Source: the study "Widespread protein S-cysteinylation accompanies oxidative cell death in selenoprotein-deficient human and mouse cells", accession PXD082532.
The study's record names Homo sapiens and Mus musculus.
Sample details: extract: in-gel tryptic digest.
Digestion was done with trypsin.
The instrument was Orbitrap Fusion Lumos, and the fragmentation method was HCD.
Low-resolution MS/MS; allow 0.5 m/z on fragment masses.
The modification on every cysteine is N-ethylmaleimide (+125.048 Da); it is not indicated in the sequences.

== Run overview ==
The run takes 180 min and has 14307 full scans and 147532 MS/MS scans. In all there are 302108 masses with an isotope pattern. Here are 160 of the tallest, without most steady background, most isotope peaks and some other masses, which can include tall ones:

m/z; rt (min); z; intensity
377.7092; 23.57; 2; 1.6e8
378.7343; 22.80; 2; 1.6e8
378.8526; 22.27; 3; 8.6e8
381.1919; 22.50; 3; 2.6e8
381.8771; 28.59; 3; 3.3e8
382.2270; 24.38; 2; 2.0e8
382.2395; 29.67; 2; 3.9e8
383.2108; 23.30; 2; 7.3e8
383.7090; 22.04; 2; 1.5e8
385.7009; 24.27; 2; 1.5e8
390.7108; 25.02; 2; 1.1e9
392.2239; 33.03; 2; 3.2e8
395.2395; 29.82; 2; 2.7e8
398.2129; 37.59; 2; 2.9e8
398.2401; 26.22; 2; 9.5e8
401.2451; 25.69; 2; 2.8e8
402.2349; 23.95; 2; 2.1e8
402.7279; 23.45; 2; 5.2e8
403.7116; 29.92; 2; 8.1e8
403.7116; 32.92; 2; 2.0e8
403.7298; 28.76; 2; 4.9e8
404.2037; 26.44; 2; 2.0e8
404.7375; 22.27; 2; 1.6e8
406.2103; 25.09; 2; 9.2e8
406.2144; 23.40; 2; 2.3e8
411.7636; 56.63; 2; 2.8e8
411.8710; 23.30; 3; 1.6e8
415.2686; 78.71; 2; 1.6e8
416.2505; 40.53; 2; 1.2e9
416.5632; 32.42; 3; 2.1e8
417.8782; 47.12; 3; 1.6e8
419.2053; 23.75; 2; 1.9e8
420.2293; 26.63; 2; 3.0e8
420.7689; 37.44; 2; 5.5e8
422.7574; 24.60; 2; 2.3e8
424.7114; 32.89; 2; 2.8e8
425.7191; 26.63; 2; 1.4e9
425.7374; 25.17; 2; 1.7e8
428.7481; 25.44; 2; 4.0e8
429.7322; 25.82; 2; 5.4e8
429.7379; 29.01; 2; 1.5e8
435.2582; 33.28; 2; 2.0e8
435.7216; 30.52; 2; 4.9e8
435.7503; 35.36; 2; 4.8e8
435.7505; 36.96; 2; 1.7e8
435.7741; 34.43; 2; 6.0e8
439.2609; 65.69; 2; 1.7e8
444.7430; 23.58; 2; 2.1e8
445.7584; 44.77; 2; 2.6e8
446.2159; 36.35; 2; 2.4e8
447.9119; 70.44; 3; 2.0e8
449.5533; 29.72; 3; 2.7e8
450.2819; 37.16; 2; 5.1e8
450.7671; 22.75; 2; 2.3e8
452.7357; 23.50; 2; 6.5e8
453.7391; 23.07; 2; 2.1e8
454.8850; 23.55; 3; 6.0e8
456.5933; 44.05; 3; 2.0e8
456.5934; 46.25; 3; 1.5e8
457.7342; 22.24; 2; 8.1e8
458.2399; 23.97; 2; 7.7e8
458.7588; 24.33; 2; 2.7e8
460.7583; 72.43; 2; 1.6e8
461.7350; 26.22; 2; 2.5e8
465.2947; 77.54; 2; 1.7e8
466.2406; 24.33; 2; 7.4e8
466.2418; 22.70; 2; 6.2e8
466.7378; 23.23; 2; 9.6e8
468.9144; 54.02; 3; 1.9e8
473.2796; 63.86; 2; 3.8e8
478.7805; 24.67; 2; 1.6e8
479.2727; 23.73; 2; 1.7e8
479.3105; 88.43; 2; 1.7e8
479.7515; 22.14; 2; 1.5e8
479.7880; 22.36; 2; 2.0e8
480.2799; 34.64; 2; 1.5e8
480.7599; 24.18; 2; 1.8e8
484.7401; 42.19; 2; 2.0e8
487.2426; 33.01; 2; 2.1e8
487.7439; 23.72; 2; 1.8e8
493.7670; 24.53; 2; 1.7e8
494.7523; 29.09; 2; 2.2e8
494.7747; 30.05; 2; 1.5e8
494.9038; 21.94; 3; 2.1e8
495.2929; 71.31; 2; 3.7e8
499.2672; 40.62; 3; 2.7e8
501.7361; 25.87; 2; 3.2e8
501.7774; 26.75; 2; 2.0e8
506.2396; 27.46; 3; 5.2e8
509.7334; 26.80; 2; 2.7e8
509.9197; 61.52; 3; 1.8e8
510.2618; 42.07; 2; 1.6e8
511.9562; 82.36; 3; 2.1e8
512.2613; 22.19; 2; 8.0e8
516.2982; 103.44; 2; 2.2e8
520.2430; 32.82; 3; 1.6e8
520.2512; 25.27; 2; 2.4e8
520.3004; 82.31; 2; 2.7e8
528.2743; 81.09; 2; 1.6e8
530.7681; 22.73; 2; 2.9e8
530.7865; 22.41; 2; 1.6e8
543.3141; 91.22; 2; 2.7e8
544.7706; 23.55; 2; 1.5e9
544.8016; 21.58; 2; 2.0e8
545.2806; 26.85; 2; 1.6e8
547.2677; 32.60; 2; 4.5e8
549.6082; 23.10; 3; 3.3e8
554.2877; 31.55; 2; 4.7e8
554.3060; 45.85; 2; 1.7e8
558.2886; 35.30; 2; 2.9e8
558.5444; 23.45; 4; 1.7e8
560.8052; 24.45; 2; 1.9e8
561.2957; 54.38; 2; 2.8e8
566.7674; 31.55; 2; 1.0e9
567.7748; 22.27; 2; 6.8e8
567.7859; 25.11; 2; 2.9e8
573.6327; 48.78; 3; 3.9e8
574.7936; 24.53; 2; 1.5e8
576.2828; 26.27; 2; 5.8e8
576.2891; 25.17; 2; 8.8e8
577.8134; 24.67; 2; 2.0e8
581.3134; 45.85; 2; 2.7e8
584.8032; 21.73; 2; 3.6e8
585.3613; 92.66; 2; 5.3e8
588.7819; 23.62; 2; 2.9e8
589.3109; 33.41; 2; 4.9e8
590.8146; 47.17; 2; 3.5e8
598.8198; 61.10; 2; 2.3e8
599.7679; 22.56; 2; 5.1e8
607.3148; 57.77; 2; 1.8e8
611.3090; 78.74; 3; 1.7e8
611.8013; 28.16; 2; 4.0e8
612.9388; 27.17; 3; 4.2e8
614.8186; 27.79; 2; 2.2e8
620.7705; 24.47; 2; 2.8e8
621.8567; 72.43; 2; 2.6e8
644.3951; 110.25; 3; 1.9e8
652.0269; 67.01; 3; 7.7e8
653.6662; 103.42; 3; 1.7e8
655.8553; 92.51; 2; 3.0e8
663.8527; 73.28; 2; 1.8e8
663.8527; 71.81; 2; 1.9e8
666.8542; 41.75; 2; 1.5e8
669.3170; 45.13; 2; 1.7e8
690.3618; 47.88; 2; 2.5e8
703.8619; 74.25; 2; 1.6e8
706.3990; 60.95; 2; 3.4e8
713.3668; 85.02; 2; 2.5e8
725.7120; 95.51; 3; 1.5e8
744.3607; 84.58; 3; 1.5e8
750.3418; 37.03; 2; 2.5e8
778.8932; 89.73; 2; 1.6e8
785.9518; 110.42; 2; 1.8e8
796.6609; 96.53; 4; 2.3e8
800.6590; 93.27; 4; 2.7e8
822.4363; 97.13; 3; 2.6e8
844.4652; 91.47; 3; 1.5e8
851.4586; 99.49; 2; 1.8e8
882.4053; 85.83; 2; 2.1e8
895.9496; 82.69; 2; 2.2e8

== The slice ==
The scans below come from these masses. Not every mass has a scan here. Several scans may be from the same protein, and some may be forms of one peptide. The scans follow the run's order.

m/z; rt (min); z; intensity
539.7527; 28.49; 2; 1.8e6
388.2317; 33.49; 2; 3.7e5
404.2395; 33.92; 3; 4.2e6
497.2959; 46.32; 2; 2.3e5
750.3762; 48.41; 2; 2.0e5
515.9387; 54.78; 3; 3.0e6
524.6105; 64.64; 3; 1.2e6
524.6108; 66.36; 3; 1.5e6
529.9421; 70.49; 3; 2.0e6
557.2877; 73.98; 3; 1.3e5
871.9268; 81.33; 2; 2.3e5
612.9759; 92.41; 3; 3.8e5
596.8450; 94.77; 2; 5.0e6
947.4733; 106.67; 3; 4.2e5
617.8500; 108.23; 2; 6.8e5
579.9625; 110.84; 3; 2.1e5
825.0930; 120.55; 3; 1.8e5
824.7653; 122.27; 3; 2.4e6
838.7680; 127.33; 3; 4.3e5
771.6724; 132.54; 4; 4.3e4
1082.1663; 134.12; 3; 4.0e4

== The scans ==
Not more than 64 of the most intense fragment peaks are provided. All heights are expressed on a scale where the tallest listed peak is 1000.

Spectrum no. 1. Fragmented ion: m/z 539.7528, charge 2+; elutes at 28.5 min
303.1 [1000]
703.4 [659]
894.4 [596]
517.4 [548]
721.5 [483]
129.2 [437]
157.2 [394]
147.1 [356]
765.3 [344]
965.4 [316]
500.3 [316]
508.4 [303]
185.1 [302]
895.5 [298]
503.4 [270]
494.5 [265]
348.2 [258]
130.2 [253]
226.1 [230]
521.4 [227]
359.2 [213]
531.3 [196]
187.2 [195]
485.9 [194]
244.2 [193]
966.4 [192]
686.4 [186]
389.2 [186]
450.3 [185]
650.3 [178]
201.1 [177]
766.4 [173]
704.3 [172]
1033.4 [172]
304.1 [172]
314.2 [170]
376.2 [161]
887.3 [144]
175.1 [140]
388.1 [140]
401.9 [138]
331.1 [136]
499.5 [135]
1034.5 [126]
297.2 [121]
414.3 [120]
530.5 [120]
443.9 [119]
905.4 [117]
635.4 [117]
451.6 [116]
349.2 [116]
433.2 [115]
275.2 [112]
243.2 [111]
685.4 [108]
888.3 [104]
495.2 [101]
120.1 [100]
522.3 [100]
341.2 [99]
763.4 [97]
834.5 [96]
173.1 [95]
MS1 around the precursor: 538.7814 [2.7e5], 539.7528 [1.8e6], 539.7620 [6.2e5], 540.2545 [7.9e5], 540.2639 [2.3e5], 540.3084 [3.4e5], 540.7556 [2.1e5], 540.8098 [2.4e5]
Top hit: unknown

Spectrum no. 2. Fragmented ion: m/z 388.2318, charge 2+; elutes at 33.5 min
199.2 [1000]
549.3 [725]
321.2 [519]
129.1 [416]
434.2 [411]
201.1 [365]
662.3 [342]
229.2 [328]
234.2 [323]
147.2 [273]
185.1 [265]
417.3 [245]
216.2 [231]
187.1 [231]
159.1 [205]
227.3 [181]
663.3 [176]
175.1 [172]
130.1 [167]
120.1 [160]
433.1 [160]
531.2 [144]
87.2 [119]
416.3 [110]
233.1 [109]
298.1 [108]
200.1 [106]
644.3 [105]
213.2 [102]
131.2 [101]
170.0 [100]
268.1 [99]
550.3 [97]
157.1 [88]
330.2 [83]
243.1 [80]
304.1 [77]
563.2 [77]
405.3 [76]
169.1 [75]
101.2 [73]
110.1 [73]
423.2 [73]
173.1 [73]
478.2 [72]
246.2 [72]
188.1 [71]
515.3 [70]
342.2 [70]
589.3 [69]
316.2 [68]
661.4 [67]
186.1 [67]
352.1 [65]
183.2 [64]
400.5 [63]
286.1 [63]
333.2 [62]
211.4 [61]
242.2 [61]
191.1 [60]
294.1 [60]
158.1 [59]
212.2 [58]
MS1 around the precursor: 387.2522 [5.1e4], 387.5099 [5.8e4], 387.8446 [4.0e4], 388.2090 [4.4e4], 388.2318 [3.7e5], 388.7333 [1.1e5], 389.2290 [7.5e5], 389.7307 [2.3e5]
Top hit: LLDISSK (more likely than not); else LIDLSSK (less likely); else LIDISSK (less likely)
The I/L forms fit the peaks equally well.
From: Dynein regulatory complex subunit 2 (Ccdc65, Q8VHI7, Mus musculus) (or a close relative)
Fragment annotation for the first candidate: 129.1: y1-H2O | 147.2: y1 | 199.2: a2 | 216.2: y2-H2O | 227.3: b2 | 234.2: y2 | 304.1: y3-NH3 | 321.2: y3 | 342.2: b3 | 416.3: y4-H2O | 417.3: y4-NH3 | 434.2: y4 | 549.3: y5 | 550.3: y5 13C | 662.3: y6 | 663.3: y6 13C

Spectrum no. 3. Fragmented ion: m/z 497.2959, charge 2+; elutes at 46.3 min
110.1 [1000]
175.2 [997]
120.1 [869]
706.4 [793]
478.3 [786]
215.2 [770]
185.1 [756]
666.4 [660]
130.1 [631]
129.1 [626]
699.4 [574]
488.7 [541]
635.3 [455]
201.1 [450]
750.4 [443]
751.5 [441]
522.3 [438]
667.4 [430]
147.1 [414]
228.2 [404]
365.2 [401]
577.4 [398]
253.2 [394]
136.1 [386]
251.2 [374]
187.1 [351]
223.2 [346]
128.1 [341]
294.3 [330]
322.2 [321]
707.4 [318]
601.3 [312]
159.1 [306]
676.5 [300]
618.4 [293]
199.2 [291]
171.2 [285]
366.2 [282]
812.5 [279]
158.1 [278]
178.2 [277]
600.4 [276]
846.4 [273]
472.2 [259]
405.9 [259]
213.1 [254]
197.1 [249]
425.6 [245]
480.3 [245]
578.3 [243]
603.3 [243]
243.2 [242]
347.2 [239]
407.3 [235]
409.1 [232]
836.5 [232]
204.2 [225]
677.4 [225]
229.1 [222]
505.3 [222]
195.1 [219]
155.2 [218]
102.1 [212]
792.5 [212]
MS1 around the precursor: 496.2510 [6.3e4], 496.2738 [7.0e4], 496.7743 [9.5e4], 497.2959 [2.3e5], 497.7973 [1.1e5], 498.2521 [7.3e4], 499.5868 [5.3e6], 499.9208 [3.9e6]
Top hit: ELVHVQLR (about even); else TKELPHLR (less likely)
More than one peptide fits the precursor and some of the fragments.
From: Dynein regulatory complex subunit 2 (Ccdc65, Q8VHI7, Mus musculus), if the peptide is right
Fragment annotation for the first candidate: 102.1: a1 | 110.1: imm H | 158.1: y1-NH3 | 175.2: y1 | 215.2: a2 | 243.2: b2 | 488.7: parent-H2O++ | 706.4: b6 | 707.4: b6 13C | 751.5: y6

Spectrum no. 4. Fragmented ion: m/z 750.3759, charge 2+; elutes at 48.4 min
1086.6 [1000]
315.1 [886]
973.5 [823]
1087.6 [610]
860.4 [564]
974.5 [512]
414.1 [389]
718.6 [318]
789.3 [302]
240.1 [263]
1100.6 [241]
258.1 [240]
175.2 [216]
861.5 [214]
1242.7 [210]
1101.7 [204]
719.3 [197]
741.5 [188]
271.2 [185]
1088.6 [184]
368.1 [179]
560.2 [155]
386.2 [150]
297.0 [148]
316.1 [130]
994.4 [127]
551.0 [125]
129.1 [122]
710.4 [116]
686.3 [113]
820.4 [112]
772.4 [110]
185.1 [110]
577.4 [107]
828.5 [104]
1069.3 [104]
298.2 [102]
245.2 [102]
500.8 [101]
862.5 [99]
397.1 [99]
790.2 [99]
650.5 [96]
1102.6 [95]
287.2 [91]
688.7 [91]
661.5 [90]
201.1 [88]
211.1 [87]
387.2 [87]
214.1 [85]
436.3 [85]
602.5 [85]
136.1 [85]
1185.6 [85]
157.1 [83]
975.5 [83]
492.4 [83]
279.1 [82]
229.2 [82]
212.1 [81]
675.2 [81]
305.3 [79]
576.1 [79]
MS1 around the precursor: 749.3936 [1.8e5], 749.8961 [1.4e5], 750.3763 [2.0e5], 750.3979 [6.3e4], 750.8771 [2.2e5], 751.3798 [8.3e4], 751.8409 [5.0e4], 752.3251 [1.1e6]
Top hit: (ac)-NTGVILANDANAER (highly likely)
From: 28S rRNA (cytosine(4447)-C(5))-methyltransferase (NOP2, P46087, Homo sapiens)
Fragment annotation: 129.1: a1 | 157.1: b1 | 175.2: y1 | 240.1: b2-H2O | 258.1: b2 | 287.2: a3 or y2-NH3 | 297.0: b3-H2O | 315.1: b3 | 386.2: a4 | 397.1: b4-NH3 | 414.1: b4 | 560.2: y5 | 675.2: y6 | 741.5: parent-H2O++ | 789.3: y7 | 790.2: y7 13C | 860.4: y8 | 861.5: y8 13C | 973.5: y9 | 974.5: y9 13C | 994.4: b10-NH3 | 1086.6: y10 | 1087.6: y10 13C | 1185.6: y11 | 1242.7: y12

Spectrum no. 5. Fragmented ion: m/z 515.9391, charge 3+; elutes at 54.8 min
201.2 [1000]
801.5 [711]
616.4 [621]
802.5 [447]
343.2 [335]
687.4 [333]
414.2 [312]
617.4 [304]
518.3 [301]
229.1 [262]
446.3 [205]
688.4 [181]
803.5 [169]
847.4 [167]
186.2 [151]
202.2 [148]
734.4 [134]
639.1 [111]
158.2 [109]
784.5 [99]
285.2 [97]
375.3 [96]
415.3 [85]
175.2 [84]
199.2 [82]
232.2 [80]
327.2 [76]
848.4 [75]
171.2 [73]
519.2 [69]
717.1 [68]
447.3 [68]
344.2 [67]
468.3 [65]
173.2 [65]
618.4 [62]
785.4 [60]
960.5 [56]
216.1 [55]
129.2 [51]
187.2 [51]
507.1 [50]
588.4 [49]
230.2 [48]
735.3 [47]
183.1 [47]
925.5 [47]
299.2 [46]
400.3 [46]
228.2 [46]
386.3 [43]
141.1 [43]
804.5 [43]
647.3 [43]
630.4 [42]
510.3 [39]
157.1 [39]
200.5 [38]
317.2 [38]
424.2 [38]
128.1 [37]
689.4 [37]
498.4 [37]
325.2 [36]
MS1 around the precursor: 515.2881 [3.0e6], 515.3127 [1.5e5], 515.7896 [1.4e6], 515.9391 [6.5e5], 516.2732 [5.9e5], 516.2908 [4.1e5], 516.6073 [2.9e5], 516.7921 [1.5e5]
Top hit: LGVTNTIISHYDGR (highly likely)
From: 28S rRNA (cytosine(4447)-C(5))-methyltransferase (NOP2, P46087, Homo sapiens)
Fragment annotation: 157.1: y1-H2O | 158.2: y1-NH3 | 171.2: b2 | 175.2: y1 | 186.2: b4++ | 232.2: y2 | 424.2: y7++ | 468.3: b5-NH3 | 588.4: y10++ | 639.1: y11++ | 647.3: y5 | 734.4: y6 | 735.3: y6 13C | 847.4: y7 | 848.4: y7 13C | 960.5: y8

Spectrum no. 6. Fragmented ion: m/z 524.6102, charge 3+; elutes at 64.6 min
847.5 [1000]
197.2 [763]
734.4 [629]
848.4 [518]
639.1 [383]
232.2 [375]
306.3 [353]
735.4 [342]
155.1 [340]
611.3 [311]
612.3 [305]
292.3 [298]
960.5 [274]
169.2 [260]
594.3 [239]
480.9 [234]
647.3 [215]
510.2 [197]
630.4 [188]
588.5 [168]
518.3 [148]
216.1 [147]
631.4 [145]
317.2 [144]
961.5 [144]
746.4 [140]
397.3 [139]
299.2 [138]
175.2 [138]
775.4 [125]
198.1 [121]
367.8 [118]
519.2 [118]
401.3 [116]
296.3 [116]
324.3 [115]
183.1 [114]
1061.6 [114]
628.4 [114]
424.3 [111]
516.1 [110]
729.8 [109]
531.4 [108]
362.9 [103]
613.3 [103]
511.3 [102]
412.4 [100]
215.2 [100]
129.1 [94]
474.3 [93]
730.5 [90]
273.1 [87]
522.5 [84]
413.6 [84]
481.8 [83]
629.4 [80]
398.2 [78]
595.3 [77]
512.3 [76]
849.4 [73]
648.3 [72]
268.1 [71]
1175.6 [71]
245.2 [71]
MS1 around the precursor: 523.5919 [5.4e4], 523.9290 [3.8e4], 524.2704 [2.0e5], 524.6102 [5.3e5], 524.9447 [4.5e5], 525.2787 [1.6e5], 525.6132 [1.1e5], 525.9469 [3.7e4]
Relative to scan 5, this peptide measures about 26.01 Da heavier. The peaks in common include that scan's y2, y5, y6, y7, y7++, y8, y10++ and y11++. Moved by the same mass: that scan's b2 to 197.2.
Top hit: (+26)-LGVTNTIISHYDGR (highly likely)
From: 28S rRNA (cytosine(4447)-C(5))-methyltransferase (NOP2, P46087, Homo sapiens)
Fragment annotation: 169.2: a2 | 175.2: y1 | 197.2: b2 | 215.2: y2-NH3 | 232.2: y2 | 268.1: a3 | 296.3: b3 | 324.3: y5++ | 367.8: y6++ | 397.3: b4 | 424.3: y7++ | 480.9: y8++ | 510.2: y4 | 522.5: y9-H2O++ | 531.4: y9++ | 588.5: y10++ | 594.3: b6-H2O | 639.1: y11++ | 647.3: y5 | 648.3: y5 13C | 734.4: y6 | 735.4: y6 13C | 847.5: y7 | 848.4: y7 13C | 960.5: y8 | 961.5: y8 13C | 1061.6: y9 | 1175.6: y10

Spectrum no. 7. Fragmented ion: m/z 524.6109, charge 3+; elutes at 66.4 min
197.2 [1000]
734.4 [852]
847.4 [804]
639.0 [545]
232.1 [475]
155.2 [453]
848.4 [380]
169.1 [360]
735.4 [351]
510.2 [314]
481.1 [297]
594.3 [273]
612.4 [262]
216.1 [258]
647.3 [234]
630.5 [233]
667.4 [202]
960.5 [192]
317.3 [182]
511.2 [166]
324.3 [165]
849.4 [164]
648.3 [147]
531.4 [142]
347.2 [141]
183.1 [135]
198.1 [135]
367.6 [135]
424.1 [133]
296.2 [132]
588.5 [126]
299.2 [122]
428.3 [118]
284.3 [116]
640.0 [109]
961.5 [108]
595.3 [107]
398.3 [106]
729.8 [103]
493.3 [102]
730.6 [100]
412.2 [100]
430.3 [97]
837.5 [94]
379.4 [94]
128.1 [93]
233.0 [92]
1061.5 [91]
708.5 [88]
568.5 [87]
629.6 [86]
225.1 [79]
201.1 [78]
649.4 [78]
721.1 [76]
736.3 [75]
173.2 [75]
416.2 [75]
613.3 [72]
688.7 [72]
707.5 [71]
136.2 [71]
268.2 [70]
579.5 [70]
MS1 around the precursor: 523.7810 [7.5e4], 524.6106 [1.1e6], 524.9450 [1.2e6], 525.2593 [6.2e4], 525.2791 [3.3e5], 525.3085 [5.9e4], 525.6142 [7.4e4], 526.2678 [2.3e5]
Same precursor as scan 6, but 2 min later. The peaks in common include scan 6's y7, y7++, y8, y8++, y9, y9++, y10++ and y11++.
Top hit: (+26)-LGVTNTIISHYDGR (more likely than not)
From: 28S rRNA (cytosine(4447)-C(5))-methyltransferase (NOP2, P46087, Homo sapiens), if the peptide is right
Fragment annotation: 136.2: imm Y | 169.1: a2 | 197.2: b2 | 232.1: y2 | 268.2: a3 | 296.2: b3 | 324.3: y5++ | 347.2: y3 | 424.1: y7++ | 481.1: y8++ | 493.3: b5-H2O or y4-NH3 | 510.2: y4 | 531.4: y9++ | 579.5: y10-H2O++ | 588.5: y10++ | 594.3: b6-H2O | 612.4: b6 | 639.0: y11++ | 647.3: y5 | 688.7: y12++ | 707.5: b7-H2O | 734.4: y6 | 735.4: y6 13C | 847.4: y7 | 848.4: y7 13C | 960.5: y8 | 961.5: y8 13C | 1061.5: y9

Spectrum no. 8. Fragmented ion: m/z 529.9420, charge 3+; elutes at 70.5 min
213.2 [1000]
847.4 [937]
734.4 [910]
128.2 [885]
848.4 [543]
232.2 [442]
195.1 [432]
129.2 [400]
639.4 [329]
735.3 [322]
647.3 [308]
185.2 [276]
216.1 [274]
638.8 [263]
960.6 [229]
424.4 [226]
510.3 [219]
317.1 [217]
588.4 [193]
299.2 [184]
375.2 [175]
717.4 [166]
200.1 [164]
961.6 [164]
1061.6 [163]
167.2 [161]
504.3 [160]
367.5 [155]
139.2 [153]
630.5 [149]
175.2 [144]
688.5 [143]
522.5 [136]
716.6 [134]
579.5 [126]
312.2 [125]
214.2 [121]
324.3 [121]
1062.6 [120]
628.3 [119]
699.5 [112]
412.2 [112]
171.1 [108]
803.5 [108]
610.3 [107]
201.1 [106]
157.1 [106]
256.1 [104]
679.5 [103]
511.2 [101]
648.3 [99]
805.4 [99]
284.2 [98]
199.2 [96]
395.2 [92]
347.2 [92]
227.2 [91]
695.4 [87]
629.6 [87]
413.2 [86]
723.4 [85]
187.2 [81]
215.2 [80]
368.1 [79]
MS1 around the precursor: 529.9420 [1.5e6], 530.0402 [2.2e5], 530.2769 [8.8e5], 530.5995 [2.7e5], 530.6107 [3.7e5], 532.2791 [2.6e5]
Against scan 5, the neutral mass is about 42.01 Da heavier. The peaks in common include scan 5's y2, y5, y6, y7, y7++, y8, y10++ and y11++. Shifted by that mass: that scan's b2 to 213.2.
Top hit: (ac)-LGVTNTIISHYDGR (highly likely)
From: 28S rRNA (cytosine(4447)-C(5))-methyltransferase (NOP2, P46087, Homo sapiens)
Fragment annotation: 128.2: a1 | 175.2: y1 | 185.2: a2 | 195.1: b2-H2O | 213.2: b2 | 232.2: y2 | 284.2: a3 | 312.2: b3 | 324.3: y5++ | 347.2: y3 | 368.1: y6++ | 395.2: b4-H2O | 424.4: y7++ | 510.3: y4 | 511.2: y4 13C | 588.4: y10++ | 610.3: b6-H2O | 628.3: b6 | 638.8: y11++ | 647.3: y5 | 648.3: y5 13C | 688.5: y12++ | 734.4: y6 | 735.3: y6 13C | 847.4: y7 | 848.4: y7 13C | 960.6: y8 | 961.6: y8 13C | 1061.6: y9 | 1062.6: y9 13C

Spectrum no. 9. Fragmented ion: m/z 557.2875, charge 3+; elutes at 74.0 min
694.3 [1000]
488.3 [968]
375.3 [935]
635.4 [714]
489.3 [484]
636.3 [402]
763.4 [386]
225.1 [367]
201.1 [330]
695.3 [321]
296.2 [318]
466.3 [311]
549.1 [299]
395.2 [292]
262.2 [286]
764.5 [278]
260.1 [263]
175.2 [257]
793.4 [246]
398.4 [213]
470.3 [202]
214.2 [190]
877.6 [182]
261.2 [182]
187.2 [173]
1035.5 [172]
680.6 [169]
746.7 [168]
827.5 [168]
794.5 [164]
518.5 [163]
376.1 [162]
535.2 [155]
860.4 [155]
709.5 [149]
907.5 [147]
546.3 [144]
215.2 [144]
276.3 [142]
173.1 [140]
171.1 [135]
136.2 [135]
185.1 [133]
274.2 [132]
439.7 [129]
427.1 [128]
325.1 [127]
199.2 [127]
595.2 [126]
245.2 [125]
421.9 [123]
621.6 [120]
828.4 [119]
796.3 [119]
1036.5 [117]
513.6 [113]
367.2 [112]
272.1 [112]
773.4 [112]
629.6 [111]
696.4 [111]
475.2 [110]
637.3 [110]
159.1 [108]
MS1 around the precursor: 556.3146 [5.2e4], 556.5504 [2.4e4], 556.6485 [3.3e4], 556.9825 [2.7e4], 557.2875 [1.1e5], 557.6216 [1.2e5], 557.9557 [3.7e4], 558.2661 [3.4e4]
Top hit: SHAVACVNQFIISR (almost certain)
From: Transportin-1 (TNPO1, Q92973, Homo sapiens)
Fragment annotation: 175.2: y1 | 225.1: b2 | 245.2: y2-NH3 or y4++ | 262.2: y2 | 296.2: b3 | 367.2: a4 | 375.3: y3 | 376.1: y3 13C | 395.2: b4 | 439.7: y7++ | 466.3: b5 | 470.3: y4-H2O | 488.3: y4 | 518.5: b9++ | 635.4: y5 | 694.3: b6 | 695.3: b6 13C | 763.4: y6 | 793.4: b7 | 794.5: b7 13C | 877.6: y7 | 907.5: b8 | 1035.5: b9 | 1036.5: b9 13C

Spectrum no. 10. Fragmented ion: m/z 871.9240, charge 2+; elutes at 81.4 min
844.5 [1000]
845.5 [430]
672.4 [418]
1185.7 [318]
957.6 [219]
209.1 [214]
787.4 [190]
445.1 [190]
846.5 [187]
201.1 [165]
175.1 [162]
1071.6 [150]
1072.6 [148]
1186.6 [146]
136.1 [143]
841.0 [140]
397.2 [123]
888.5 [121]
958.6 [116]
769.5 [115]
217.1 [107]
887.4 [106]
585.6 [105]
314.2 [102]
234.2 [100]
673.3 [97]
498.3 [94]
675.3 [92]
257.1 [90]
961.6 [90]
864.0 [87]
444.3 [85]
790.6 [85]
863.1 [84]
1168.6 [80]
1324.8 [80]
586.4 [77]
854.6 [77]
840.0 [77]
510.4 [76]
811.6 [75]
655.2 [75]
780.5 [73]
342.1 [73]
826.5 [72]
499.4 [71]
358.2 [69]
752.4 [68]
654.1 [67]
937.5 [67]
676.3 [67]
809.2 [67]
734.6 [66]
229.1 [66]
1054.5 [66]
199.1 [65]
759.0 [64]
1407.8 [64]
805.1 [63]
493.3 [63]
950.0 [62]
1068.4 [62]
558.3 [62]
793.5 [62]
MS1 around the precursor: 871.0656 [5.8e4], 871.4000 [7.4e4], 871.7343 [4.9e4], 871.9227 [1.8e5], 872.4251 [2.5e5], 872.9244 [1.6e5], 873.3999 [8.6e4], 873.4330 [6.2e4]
Top hit: SECLNNIGDSSPLIR (almost certain)
From: Transportin-1 (TNPO1, Q92973, Homo sapiens)
Fragment annotation: 175.1: y1 | 199.1: b2-H2O | 217.1: b2 | 445.1: b3 | 498.3: y4 | 558.3: b4 | 585.6: y5 | 655.2: b5-NH3 | 672.4: y6 or b5 | 769.5: y7-H2O or b6-NH3 | 787.4: y7 | 826.5: y8-H2O | 844.5: y8 | 845.5: y8 13C | 863.1: parent-H2O++ | 957.6: y9 | 958.6: y9 13C | 1071.6: y10 | 1168.6: y11-NH3 | 1185.7: y11 | 1186.6: y11 13C

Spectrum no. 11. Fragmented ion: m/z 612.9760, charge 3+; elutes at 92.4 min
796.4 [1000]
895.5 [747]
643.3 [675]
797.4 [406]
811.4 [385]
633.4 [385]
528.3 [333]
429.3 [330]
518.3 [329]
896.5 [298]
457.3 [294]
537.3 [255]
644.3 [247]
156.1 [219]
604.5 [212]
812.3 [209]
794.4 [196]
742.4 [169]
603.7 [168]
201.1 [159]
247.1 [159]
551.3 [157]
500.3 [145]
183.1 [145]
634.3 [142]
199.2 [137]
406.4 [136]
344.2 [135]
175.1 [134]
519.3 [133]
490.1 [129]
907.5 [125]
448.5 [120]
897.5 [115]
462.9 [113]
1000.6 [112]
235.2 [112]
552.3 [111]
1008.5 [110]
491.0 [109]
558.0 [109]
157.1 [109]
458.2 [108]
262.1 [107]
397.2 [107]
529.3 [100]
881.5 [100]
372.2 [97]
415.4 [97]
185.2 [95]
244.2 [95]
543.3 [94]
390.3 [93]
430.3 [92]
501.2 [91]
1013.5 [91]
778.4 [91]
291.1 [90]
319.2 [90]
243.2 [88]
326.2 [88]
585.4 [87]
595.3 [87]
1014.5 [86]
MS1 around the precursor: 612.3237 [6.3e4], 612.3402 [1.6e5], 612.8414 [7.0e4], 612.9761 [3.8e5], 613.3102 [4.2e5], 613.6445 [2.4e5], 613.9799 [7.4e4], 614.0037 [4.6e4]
Top hit: (+26)-YGPIADVSIVYDQQSR (highly likely)
From: Transformer-2 protein homolog beta (TRA2B, P62995, Homo sapiens)
Fragment annotation: 175.1: y1 | 244.2: y2-H2O | 247.1: b2 | 262.1: y2 | 326.2: b3-H2O | 344.2: b3 | 390.3: y3 | 406.4: b8-H2O++ | 415.4: b8++ | 429.3: a4 | 457.3: b4 | 458.2: b4 13C | 462.9: b9-H2O++ | 518.3: y4 | 519.3: y4 13C | 528.3: b5 | 529.3: b5 13C | 633.4: y5 | 634.3: y5 13C | 643.3: b6 | 644.3: b6 13C | 742.4: b7 | 778.4: y6-H2O | 796.4: y6 | 797.4: y6 13C | 895.5: y7 | 896.5: y7 13C | 1008.5: y8

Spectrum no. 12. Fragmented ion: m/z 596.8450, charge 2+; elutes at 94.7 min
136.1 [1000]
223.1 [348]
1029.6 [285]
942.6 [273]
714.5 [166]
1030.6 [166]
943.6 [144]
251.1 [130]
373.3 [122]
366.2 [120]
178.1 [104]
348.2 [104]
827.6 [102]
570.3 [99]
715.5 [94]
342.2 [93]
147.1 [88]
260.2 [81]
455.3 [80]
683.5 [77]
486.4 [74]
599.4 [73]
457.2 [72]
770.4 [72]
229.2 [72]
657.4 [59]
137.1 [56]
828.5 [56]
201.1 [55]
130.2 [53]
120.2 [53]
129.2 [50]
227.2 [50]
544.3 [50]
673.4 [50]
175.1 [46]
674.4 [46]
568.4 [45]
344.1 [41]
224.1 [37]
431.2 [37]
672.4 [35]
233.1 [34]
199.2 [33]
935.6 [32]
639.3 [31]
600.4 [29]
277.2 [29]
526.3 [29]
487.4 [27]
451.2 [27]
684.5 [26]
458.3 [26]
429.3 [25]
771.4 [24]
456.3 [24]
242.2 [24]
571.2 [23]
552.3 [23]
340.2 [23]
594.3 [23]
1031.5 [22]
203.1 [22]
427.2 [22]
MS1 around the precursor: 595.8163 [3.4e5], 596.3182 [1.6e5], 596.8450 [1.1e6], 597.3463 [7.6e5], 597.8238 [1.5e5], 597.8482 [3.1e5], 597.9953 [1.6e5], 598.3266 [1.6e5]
Top hit: YSDIDIILLK (almost certain)
From: Transportin-1 (TNPO1, Q92973, Homo sapiens)
Fragment annotation: 129.2: y1-H2O | 130.2: y1-NH3 | 147.1: y1 | 223.1: a2 | 233.1: b2-H2O | 242.2: y2-H2O | 251.1: b2 | 260.2: y2 | 348.2: b3-H2O | 366.2: b3 | 373.3: y3 | 451.2: a4 | 486.4: y4 | 487.4: y4 13C | 594.3: b5 | 599.4: y5 | 600.4: y5 13C | 714.5: y6 | 715.5: y6 13C | 827.6: y7 | 828.5: y7 13C | 942.6: y8 | 943.6: y8 13C | 1029.6: y9 | 1030.6: y9 13C

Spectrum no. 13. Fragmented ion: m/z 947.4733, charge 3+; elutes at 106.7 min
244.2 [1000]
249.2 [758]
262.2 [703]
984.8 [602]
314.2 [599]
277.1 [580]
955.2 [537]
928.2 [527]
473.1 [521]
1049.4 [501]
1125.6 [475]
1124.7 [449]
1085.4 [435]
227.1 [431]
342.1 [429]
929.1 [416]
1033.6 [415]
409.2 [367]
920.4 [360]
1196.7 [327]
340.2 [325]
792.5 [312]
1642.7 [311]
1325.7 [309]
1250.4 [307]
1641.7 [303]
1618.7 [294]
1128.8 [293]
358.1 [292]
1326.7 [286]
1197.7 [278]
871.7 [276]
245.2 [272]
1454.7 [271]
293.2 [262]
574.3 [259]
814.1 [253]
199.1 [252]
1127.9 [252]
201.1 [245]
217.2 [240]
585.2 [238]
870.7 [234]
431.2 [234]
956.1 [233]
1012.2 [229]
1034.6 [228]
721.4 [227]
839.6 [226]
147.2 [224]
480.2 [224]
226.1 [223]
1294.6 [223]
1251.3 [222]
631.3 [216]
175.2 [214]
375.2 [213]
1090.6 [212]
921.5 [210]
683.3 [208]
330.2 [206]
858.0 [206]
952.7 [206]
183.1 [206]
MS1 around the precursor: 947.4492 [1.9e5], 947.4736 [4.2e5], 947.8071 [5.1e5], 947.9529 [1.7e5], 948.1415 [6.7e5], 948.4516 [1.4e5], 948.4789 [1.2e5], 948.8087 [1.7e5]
Top hit: ICEDSAEILDSDVLDRPLNIM(ox)IPK (highly likely)
From: Transportin-1 (TNPO1, Q92973, Homo sapiens)
Fragment annotation: 147.2: y1 | 226.1: y2-H2O | 244.2: y2 | 314.2: a2 | 342.1: b2 | 814.1: y14++ | 871.7: y15++ | 928.2: y16++ | 984.8: y17++ | 1049.4: y18++ | 1127.9: y20++ | 1250.4: y22++ | 1325.7: y11 | 1326.7: y11 13C

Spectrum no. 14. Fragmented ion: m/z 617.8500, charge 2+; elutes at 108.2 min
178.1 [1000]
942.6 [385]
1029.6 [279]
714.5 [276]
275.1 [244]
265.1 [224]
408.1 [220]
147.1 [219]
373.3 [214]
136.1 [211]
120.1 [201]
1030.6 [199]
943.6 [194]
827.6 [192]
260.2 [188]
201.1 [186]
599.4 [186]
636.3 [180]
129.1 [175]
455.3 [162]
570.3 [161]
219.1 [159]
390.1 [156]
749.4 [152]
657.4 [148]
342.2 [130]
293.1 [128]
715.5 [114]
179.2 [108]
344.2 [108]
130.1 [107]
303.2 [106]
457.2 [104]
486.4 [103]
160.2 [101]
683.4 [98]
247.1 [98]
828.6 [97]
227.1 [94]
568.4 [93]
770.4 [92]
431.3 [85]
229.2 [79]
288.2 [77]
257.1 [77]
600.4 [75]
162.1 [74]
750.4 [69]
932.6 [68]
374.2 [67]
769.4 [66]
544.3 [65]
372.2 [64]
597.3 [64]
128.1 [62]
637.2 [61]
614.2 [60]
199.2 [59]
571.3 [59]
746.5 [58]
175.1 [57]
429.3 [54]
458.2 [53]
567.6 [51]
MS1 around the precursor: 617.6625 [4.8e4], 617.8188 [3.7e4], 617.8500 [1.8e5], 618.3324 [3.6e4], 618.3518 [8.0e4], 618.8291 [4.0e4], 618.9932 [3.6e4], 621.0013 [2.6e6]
Compared with scan 12, this peptide measures about 42.01 Da heavier. The peaks in common include scan 12's y2, y3, y4, y5, y6, y7, y8 and y9. Moved by the same mass: that scan's b2 to 293.1, b3 to 408.1, b5 to 636.3.
Top hit: (ac)-YSDIDIILLK (highly likely)
From: Transportin-1 (TNPO1, Q92973, Homo sapiens)
Fragment annotation: 129.1: y1-H2O | 136.1: imm Y | 147.1: y1 | 178.1: a1 | 260.2: y2 | 265.1: a2 | 275.1: b2-H2O | 293.1: b2 | 373.3: y3 | 374.2: y3 13C | 390.1: b3-H2O | 408.1: b3 | 486.4: y4 | 599.4: y5 | 600.4: y5 13C | 636.3: b5 | 637.2: b5 13C | 714.5: y6 | 715.5: y6 13C | 749.4: b6 | 750.4: b6 13C | 827.6: y7 | 828.6: y7 13C | 942.6: y8 | 943.6: y8 13C | 1029.6: y9 | 1030.6: y9 13C

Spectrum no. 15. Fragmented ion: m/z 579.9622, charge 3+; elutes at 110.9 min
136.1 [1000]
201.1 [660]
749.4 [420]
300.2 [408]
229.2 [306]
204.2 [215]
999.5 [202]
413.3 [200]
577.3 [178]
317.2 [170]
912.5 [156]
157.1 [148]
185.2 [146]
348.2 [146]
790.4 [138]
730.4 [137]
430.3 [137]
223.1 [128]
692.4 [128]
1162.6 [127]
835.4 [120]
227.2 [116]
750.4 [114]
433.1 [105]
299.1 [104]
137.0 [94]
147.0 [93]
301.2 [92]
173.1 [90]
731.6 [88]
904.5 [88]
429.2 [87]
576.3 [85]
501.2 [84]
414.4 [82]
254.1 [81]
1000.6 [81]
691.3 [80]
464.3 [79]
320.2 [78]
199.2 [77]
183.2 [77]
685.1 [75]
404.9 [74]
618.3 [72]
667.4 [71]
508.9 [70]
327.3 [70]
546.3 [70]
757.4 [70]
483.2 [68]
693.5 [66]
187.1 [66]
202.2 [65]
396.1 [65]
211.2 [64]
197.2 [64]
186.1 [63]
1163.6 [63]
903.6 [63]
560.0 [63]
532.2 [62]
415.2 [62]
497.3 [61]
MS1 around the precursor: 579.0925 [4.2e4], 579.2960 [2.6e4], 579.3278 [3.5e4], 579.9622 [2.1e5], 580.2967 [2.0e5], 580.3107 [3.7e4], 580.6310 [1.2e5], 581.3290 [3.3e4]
Top hit: DLAIYYSYGDFLLGK (almost certain)
From: 28S rRNA (cytosine(4447)-C(5))-methyltransferase (NOP2, P46087, Homo sapiens)
Fragment annotation: 136.1: imm Y | 147.0: y1 | 187.1: y2-NH3 | 201.1: a2 | 204.2: y2 | 211.2: b2-H2O | 229.2: b2 | 299.1: y3-H2O | 300.2: b3 | 317.2: y3 | 404.9: b7-H2O++ | 413.3: b4 | 430.3: y4 | 576.3: b5 | 577.3: y5 | 692.4: y6 | 693.5: y6 13C | 749.4: y7 | 750.4: y7 13C | 912.5: y8 | 999.5: y9 | 1000.6: y9 13C | 1162.6: y10 | 1163.6: y10 13C

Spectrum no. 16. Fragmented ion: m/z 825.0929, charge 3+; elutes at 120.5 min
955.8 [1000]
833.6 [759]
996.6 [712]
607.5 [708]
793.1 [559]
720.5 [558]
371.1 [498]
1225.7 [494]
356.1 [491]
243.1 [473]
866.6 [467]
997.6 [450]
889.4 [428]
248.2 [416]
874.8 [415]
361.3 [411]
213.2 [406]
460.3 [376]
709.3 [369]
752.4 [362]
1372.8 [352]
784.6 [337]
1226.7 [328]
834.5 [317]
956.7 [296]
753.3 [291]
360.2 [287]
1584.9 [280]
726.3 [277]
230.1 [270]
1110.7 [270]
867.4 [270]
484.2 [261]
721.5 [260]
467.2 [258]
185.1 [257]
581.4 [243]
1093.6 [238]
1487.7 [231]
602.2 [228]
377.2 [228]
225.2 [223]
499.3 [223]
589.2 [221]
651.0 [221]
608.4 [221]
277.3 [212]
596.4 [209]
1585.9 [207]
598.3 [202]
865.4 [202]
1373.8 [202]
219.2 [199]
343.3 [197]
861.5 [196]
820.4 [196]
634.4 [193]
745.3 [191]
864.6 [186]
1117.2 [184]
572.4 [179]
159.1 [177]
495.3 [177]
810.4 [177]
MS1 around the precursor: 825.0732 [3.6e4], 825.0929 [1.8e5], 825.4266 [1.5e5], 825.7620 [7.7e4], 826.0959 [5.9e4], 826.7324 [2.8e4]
Top hit: LEQLNQYPDFN(deam)NYLIFVLTK (highly likely); else LEQLNQYPDFNN(deam)YLIFVLTK (less likely)
These differ only in where the modification sits.
From: Transportin-1 (TNPO1, Q92973, Homo sapiens)
Fragment annotation for the first candidate: 225.2: b2-H2O | 230.1: y2-H2O | 243.1: b2 | 248.2: y2 | 343.3: y3-H2O or a3 | 361.3: y3 | 371.1: b3 | 460.3: y4 | 467.2: b4-NH3 | 484.2: b4 | 581.4: b5-NH3 | 598.3: b5 | 607.5: y5 | 608.4: y5 13C | 709.3: b6-NH3 | 720.5: y6 | 721.5: y6 13C | 726.3: b6 | 793.1: y13++ | 833.6: y7 | 834.5: y7 13C | 861.5: a7 | 865.4: y14-H2O++ | 874.8: y14++ | 889.4: b7 | 996.6: y8 | 997.6: y8 13C | 1093.6: y9-NH3 | 1110.7: y9 | 1225.7: y10 | 1226.7: y10 13C | 1372.8: y11 | 1373.8: y11 13C | 1487.7: y12 | 1584.9: y13 | 1585.9: y13 13C

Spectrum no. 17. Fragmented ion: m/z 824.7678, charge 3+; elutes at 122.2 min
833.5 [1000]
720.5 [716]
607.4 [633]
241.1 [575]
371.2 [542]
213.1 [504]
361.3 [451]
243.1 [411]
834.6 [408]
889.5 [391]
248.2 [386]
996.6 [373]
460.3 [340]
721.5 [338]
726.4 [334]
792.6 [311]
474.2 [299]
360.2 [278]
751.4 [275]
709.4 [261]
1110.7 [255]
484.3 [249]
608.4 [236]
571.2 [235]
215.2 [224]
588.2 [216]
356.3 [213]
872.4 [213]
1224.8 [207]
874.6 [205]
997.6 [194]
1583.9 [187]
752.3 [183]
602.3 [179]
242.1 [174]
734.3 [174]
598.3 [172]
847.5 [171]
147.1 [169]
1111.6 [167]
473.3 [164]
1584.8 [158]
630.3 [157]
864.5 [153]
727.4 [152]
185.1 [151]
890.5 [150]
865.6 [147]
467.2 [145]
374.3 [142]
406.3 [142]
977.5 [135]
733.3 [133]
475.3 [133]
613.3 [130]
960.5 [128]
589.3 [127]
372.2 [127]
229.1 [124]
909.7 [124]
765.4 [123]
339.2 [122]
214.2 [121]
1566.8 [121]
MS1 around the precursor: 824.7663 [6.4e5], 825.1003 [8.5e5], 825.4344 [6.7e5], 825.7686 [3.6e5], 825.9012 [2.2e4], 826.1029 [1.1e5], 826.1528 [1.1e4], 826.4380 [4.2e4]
Compared with scan 16, this peptide measures about 0.98 Da lighter. Recurring here: scan 16's y2, y3, y4, y5, y6, y7, y8 and y9.
Top hit: LEQLNQYPDFNNYLIFVLTK (almost certain)
From: Transportin-1 (TNPO1, Q92973, Homo sapiens)
Fragment annotation: 147.1: y1 | 215.2: a2 | 243.1: b2 | 248.2: y2 | 361.3: y3 | 371.2: b3 | 372.2: b3 13C | 460.3: y4 | 467.2: b4-NH3 | 484.3: b4 | 598.3: b5 | 607.4: y5 | 608.4: y5 13C | 613.3: y10++ | 709.4: b6-NH3 | 720.5: y6 | 721.5: y6 13C | 726.4: b6 | 727.4: b6 13C | 792.6: y13++ | 833.5: y7 | 834.6: y7 13C | 872.4: b7-NH3 | 889.5: b7 | 890.5: b7 13C | 996.6: y8 | 997.6: y8 13C | 1110.7: y9 | 1111.6: y9 13C | 1224.8: y10 | 1583.9: y13 | 1584.8: y13 13C

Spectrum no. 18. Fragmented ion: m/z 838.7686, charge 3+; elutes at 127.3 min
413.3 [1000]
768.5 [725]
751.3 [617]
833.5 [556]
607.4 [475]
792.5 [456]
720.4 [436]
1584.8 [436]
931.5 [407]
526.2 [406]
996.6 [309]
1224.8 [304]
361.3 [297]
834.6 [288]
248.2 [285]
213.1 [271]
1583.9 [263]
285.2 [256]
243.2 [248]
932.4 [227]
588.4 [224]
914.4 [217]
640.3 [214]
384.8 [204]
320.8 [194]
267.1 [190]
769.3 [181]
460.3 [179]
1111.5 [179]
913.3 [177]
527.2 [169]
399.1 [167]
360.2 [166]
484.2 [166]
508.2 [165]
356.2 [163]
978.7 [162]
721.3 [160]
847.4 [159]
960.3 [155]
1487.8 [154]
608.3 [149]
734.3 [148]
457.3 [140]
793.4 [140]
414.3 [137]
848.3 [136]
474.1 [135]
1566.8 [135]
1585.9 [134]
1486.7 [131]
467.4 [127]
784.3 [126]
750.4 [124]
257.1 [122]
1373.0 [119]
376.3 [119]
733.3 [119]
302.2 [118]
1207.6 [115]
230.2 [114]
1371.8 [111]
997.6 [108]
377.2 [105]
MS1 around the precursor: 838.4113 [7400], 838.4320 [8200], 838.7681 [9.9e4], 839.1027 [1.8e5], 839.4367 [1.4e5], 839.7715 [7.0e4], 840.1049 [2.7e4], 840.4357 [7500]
Compared with scan 17, this peptide measures about 42.00 Da heavier. Shared peaks include scan 17's y4, y5, y6, y7, y8, y10, y13 and y13++. Moved by the same mass: scan 17's b2 to 285.2, b3 to 413.3, b4 to 526.2, b5 to 640.3, b6 to 768.5.
Top hit: (ac)-LEQLNQYPDFNNYLIFVLTK (more likely than not)
From: Transportin-1 (TNPO1, Q92973, Homo sapiens), if the peptide is right
Fragment annotation: 230.2: y2-H2O | 248.2: y2 | 257.1: a2 | 267.1: b2-H2O | 285.2: b2 | 320.8: b5++ | 361.3: y3 | 384.8: b6++ | 413.3: b3 | 414.3: b3 13C | 460.3: y4 | 508.2: b4-H2O | 526.2: b4 | 527.2: b4 13C | 607.4: y5 | 608.3: y5 13C | 640.3: b5 | 720.4: y6 | 721.3: y6 13C | 750.4: b6-H2O | 751.3: b12-H2O++ or b6-NH3 | 768.5: b6 | 769.3: b6 13C | 792.5: y13++ | 833.5: y7 | 834.6: y7 13C | 914.4: b7-NH3 | 931.5: b7 | 932.4: b7 13C | 978.7: y8-H2O | 996.6: y8 | 997.6: y8 13C | 1224.8: y10 | 1371.8: y11 | 1373.0: y11 13C | 1486.7: y12 | 1566.8: y13-NH3 | 1583.9: y13

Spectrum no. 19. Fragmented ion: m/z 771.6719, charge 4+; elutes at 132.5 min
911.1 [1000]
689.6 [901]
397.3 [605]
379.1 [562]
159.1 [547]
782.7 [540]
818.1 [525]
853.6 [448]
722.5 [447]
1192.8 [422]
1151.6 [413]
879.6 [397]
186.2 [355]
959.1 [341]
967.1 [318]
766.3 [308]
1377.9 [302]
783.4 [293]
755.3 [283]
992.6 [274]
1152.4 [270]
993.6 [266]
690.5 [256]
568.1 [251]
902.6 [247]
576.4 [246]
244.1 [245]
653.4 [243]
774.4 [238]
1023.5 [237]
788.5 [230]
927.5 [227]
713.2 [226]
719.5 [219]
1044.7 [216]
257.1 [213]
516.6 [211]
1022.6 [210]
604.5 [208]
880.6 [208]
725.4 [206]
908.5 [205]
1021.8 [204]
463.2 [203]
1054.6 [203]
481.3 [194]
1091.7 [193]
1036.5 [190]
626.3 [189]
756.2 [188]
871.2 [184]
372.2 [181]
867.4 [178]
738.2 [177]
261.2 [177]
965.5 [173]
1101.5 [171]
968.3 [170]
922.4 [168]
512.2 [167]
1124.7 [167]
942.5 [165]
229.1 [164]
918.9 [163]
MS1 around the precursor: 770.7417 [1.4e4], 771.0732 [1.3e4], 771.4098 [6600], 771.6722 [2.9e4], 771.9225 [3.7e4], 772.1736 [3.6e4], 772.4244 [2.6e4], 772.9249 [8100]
Top hit: LPSVPVEWNEINAAWGQTVLLLHALANK (almost certain)
From: Beclin-1 (BECN1, Q14457, Homo sapiens)
Fragment annotation: 159.1: imm W | 261.2: y2 | 397.3: b4 | 576.4: b10++ or b6-NH3 | 653.4: y6 | 689.6: y13++ | 722.5: b7 | 766.3: y7 | 782.7: y14++ | 818.1: y15++ | 853.6: y16++ | 879.6: y8 | 880.6: y8 13C | 908.5: b8 | 967.1: y18++ | 992.6: y9 | 1022.6: b9 | 1091.7: y10 | 1151.6: b10 | 1152.4: b10 13C | 1192.8: y11 | 1377.9: y13

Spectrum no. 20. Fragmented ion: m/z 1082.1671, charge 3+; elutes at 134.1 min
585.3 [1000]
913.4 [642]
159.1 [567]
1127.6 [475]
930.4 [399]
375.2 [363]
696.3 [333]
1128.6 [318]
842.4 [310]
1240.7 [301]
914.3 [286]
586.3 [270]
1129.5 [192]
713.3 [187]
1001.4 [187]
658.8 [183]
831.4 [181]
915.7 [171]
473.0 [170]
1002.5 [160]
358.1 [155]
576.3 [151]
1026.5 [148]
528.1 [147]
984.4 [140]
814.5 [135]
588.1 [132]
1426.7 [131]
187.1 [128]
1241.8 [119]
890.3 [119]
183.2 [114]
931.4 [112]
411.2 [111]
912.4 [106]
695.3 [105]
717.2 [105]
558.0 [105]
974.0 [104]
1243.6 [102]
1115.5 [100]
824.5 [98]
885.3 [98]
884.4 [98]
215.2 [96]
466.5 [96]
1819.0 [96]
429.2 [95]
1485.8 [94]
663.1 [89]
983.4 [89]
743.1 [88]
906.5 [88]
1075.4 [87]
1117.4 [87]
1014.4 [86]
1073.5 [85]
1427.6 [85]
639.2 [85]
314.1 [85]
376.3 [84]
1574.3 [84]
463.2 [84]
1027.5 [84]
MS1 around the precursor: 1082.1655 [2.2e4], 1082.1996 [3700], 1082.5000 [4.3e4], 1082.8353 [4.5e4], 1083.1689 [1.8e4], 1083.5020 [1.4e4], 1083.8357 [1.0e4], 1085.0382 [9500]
Top hit: TQDQDENVALEACEFWLTLAEQPICK (almost certain)
From: Transportin-1 (TNPO1, Q92973, Homo sapiens)
Fragment annotation: 159.1: imm W | 358.1: y2-NH3 | 375.2: y2 | 376.3: y2 13C | 585.3: y4 | 586.3: y4 13C | 695.3: y5-H2O | 696.3: y5-NH3 | 713.3: y5 | 717.2: b6 | 831.4: b7 | 842.4: y6 | 912.4: b8-H2O | 913.4: y7 | 914.3: y7 13C | 930.4: b8 | 931.4: b8 13C | 983.4: b9-H2O | 984.4: b9-NH3 | 1001.4: b9 or y15++ | 1026.5: y8 | 1027.5: y8 13C | 1127.6: y9 | 1128.6: y9 13C | 1240.7: y10 | 1241.8: y10 13C | 1243.6: b11 | 1426.7: y11 | 1427.6: y11 13C

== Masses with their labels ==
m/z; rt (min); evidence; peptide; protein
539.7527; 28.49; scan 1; not assigned; -
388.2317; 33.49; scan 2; LLDISSK (I or L uncertain); Ccdc65 (or a close relative)
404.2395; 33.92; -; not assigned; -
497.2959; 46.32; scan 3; ELVHVQLR (uncertain); Ccdc65, if the peptide is right
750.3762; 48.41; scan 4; (ac)-NTGVILANDANAER; NOP2
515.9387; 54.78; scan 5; LGVTNTIISHYDGR; NOP2
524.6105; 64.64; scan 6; (+26)-LGVTNTIISHYDGR; NOP2
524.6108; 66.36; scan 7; (+26)-LGVTNTIISHYDGR (uncertain); NOP2, if the peptide is right
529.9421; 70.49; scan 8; (ac)-LGVTNTIISHYDGR; NOP2
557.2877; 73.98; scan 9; SHAVACVNQFIISR; TNPO1
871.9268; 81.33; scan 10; SECLNNIGDSSPLIR; TNPO1
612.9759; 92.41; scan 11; (+26)-YGPIADVSIVYDQQSR; TRA2B
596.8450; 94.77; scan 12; YSDIDIILLK; TNPO1
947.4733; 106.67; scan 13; ICEDSAEILDSDVLDRPLNIM(ox)IPK; TNPO1
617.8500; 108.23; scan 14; (ac)-YSDIDIILLK; TNPO1
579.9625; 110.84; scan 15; DLAIYYSYGDFLLGK; NOP2
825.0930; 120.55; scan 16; LEQLNQYPDFN(deam)NYLIFVLTK (site uncertain); TNPO1
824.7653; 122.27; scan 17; LEQLNQYPDFNNYLIFVLTK; TNPO1
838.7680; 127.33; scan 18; (ac)-LEQLNQYPDFNNYLIFVLTK (uncertain); TNPO1, if the peptide is right
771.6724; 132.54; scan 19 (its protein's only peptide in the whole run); LPSVPVEWNEINAAWGQTVLLLHALANK; BECN1 (rests on one peptide)
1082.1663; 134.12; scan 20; TQDQDENVALEACEFWLTLAEQPICK; TNPO1

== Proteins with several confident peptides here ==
- Scans 4, 5, 6, 8 and 15: 3 peptides of 28S rRNA (cytosine(4447)-C(5))-methyltransferase (NOP2, P46087, Homo sapiens). These scans cover residues 273-287, 408-421 and 432-445 of its 812 residues. Scan 7 may belong here too.
- Scans 9, 10, 12, 13, 14, 16, 17 and 20: 6 peptides of Transportin-1 (TNPO1, Q92973, Homo sapiens). These scans cover residues 45-64, 101-115, 163-186, 200-213, 273-298 and 318-327 of its 898 residues. Scan 18 may belong here too.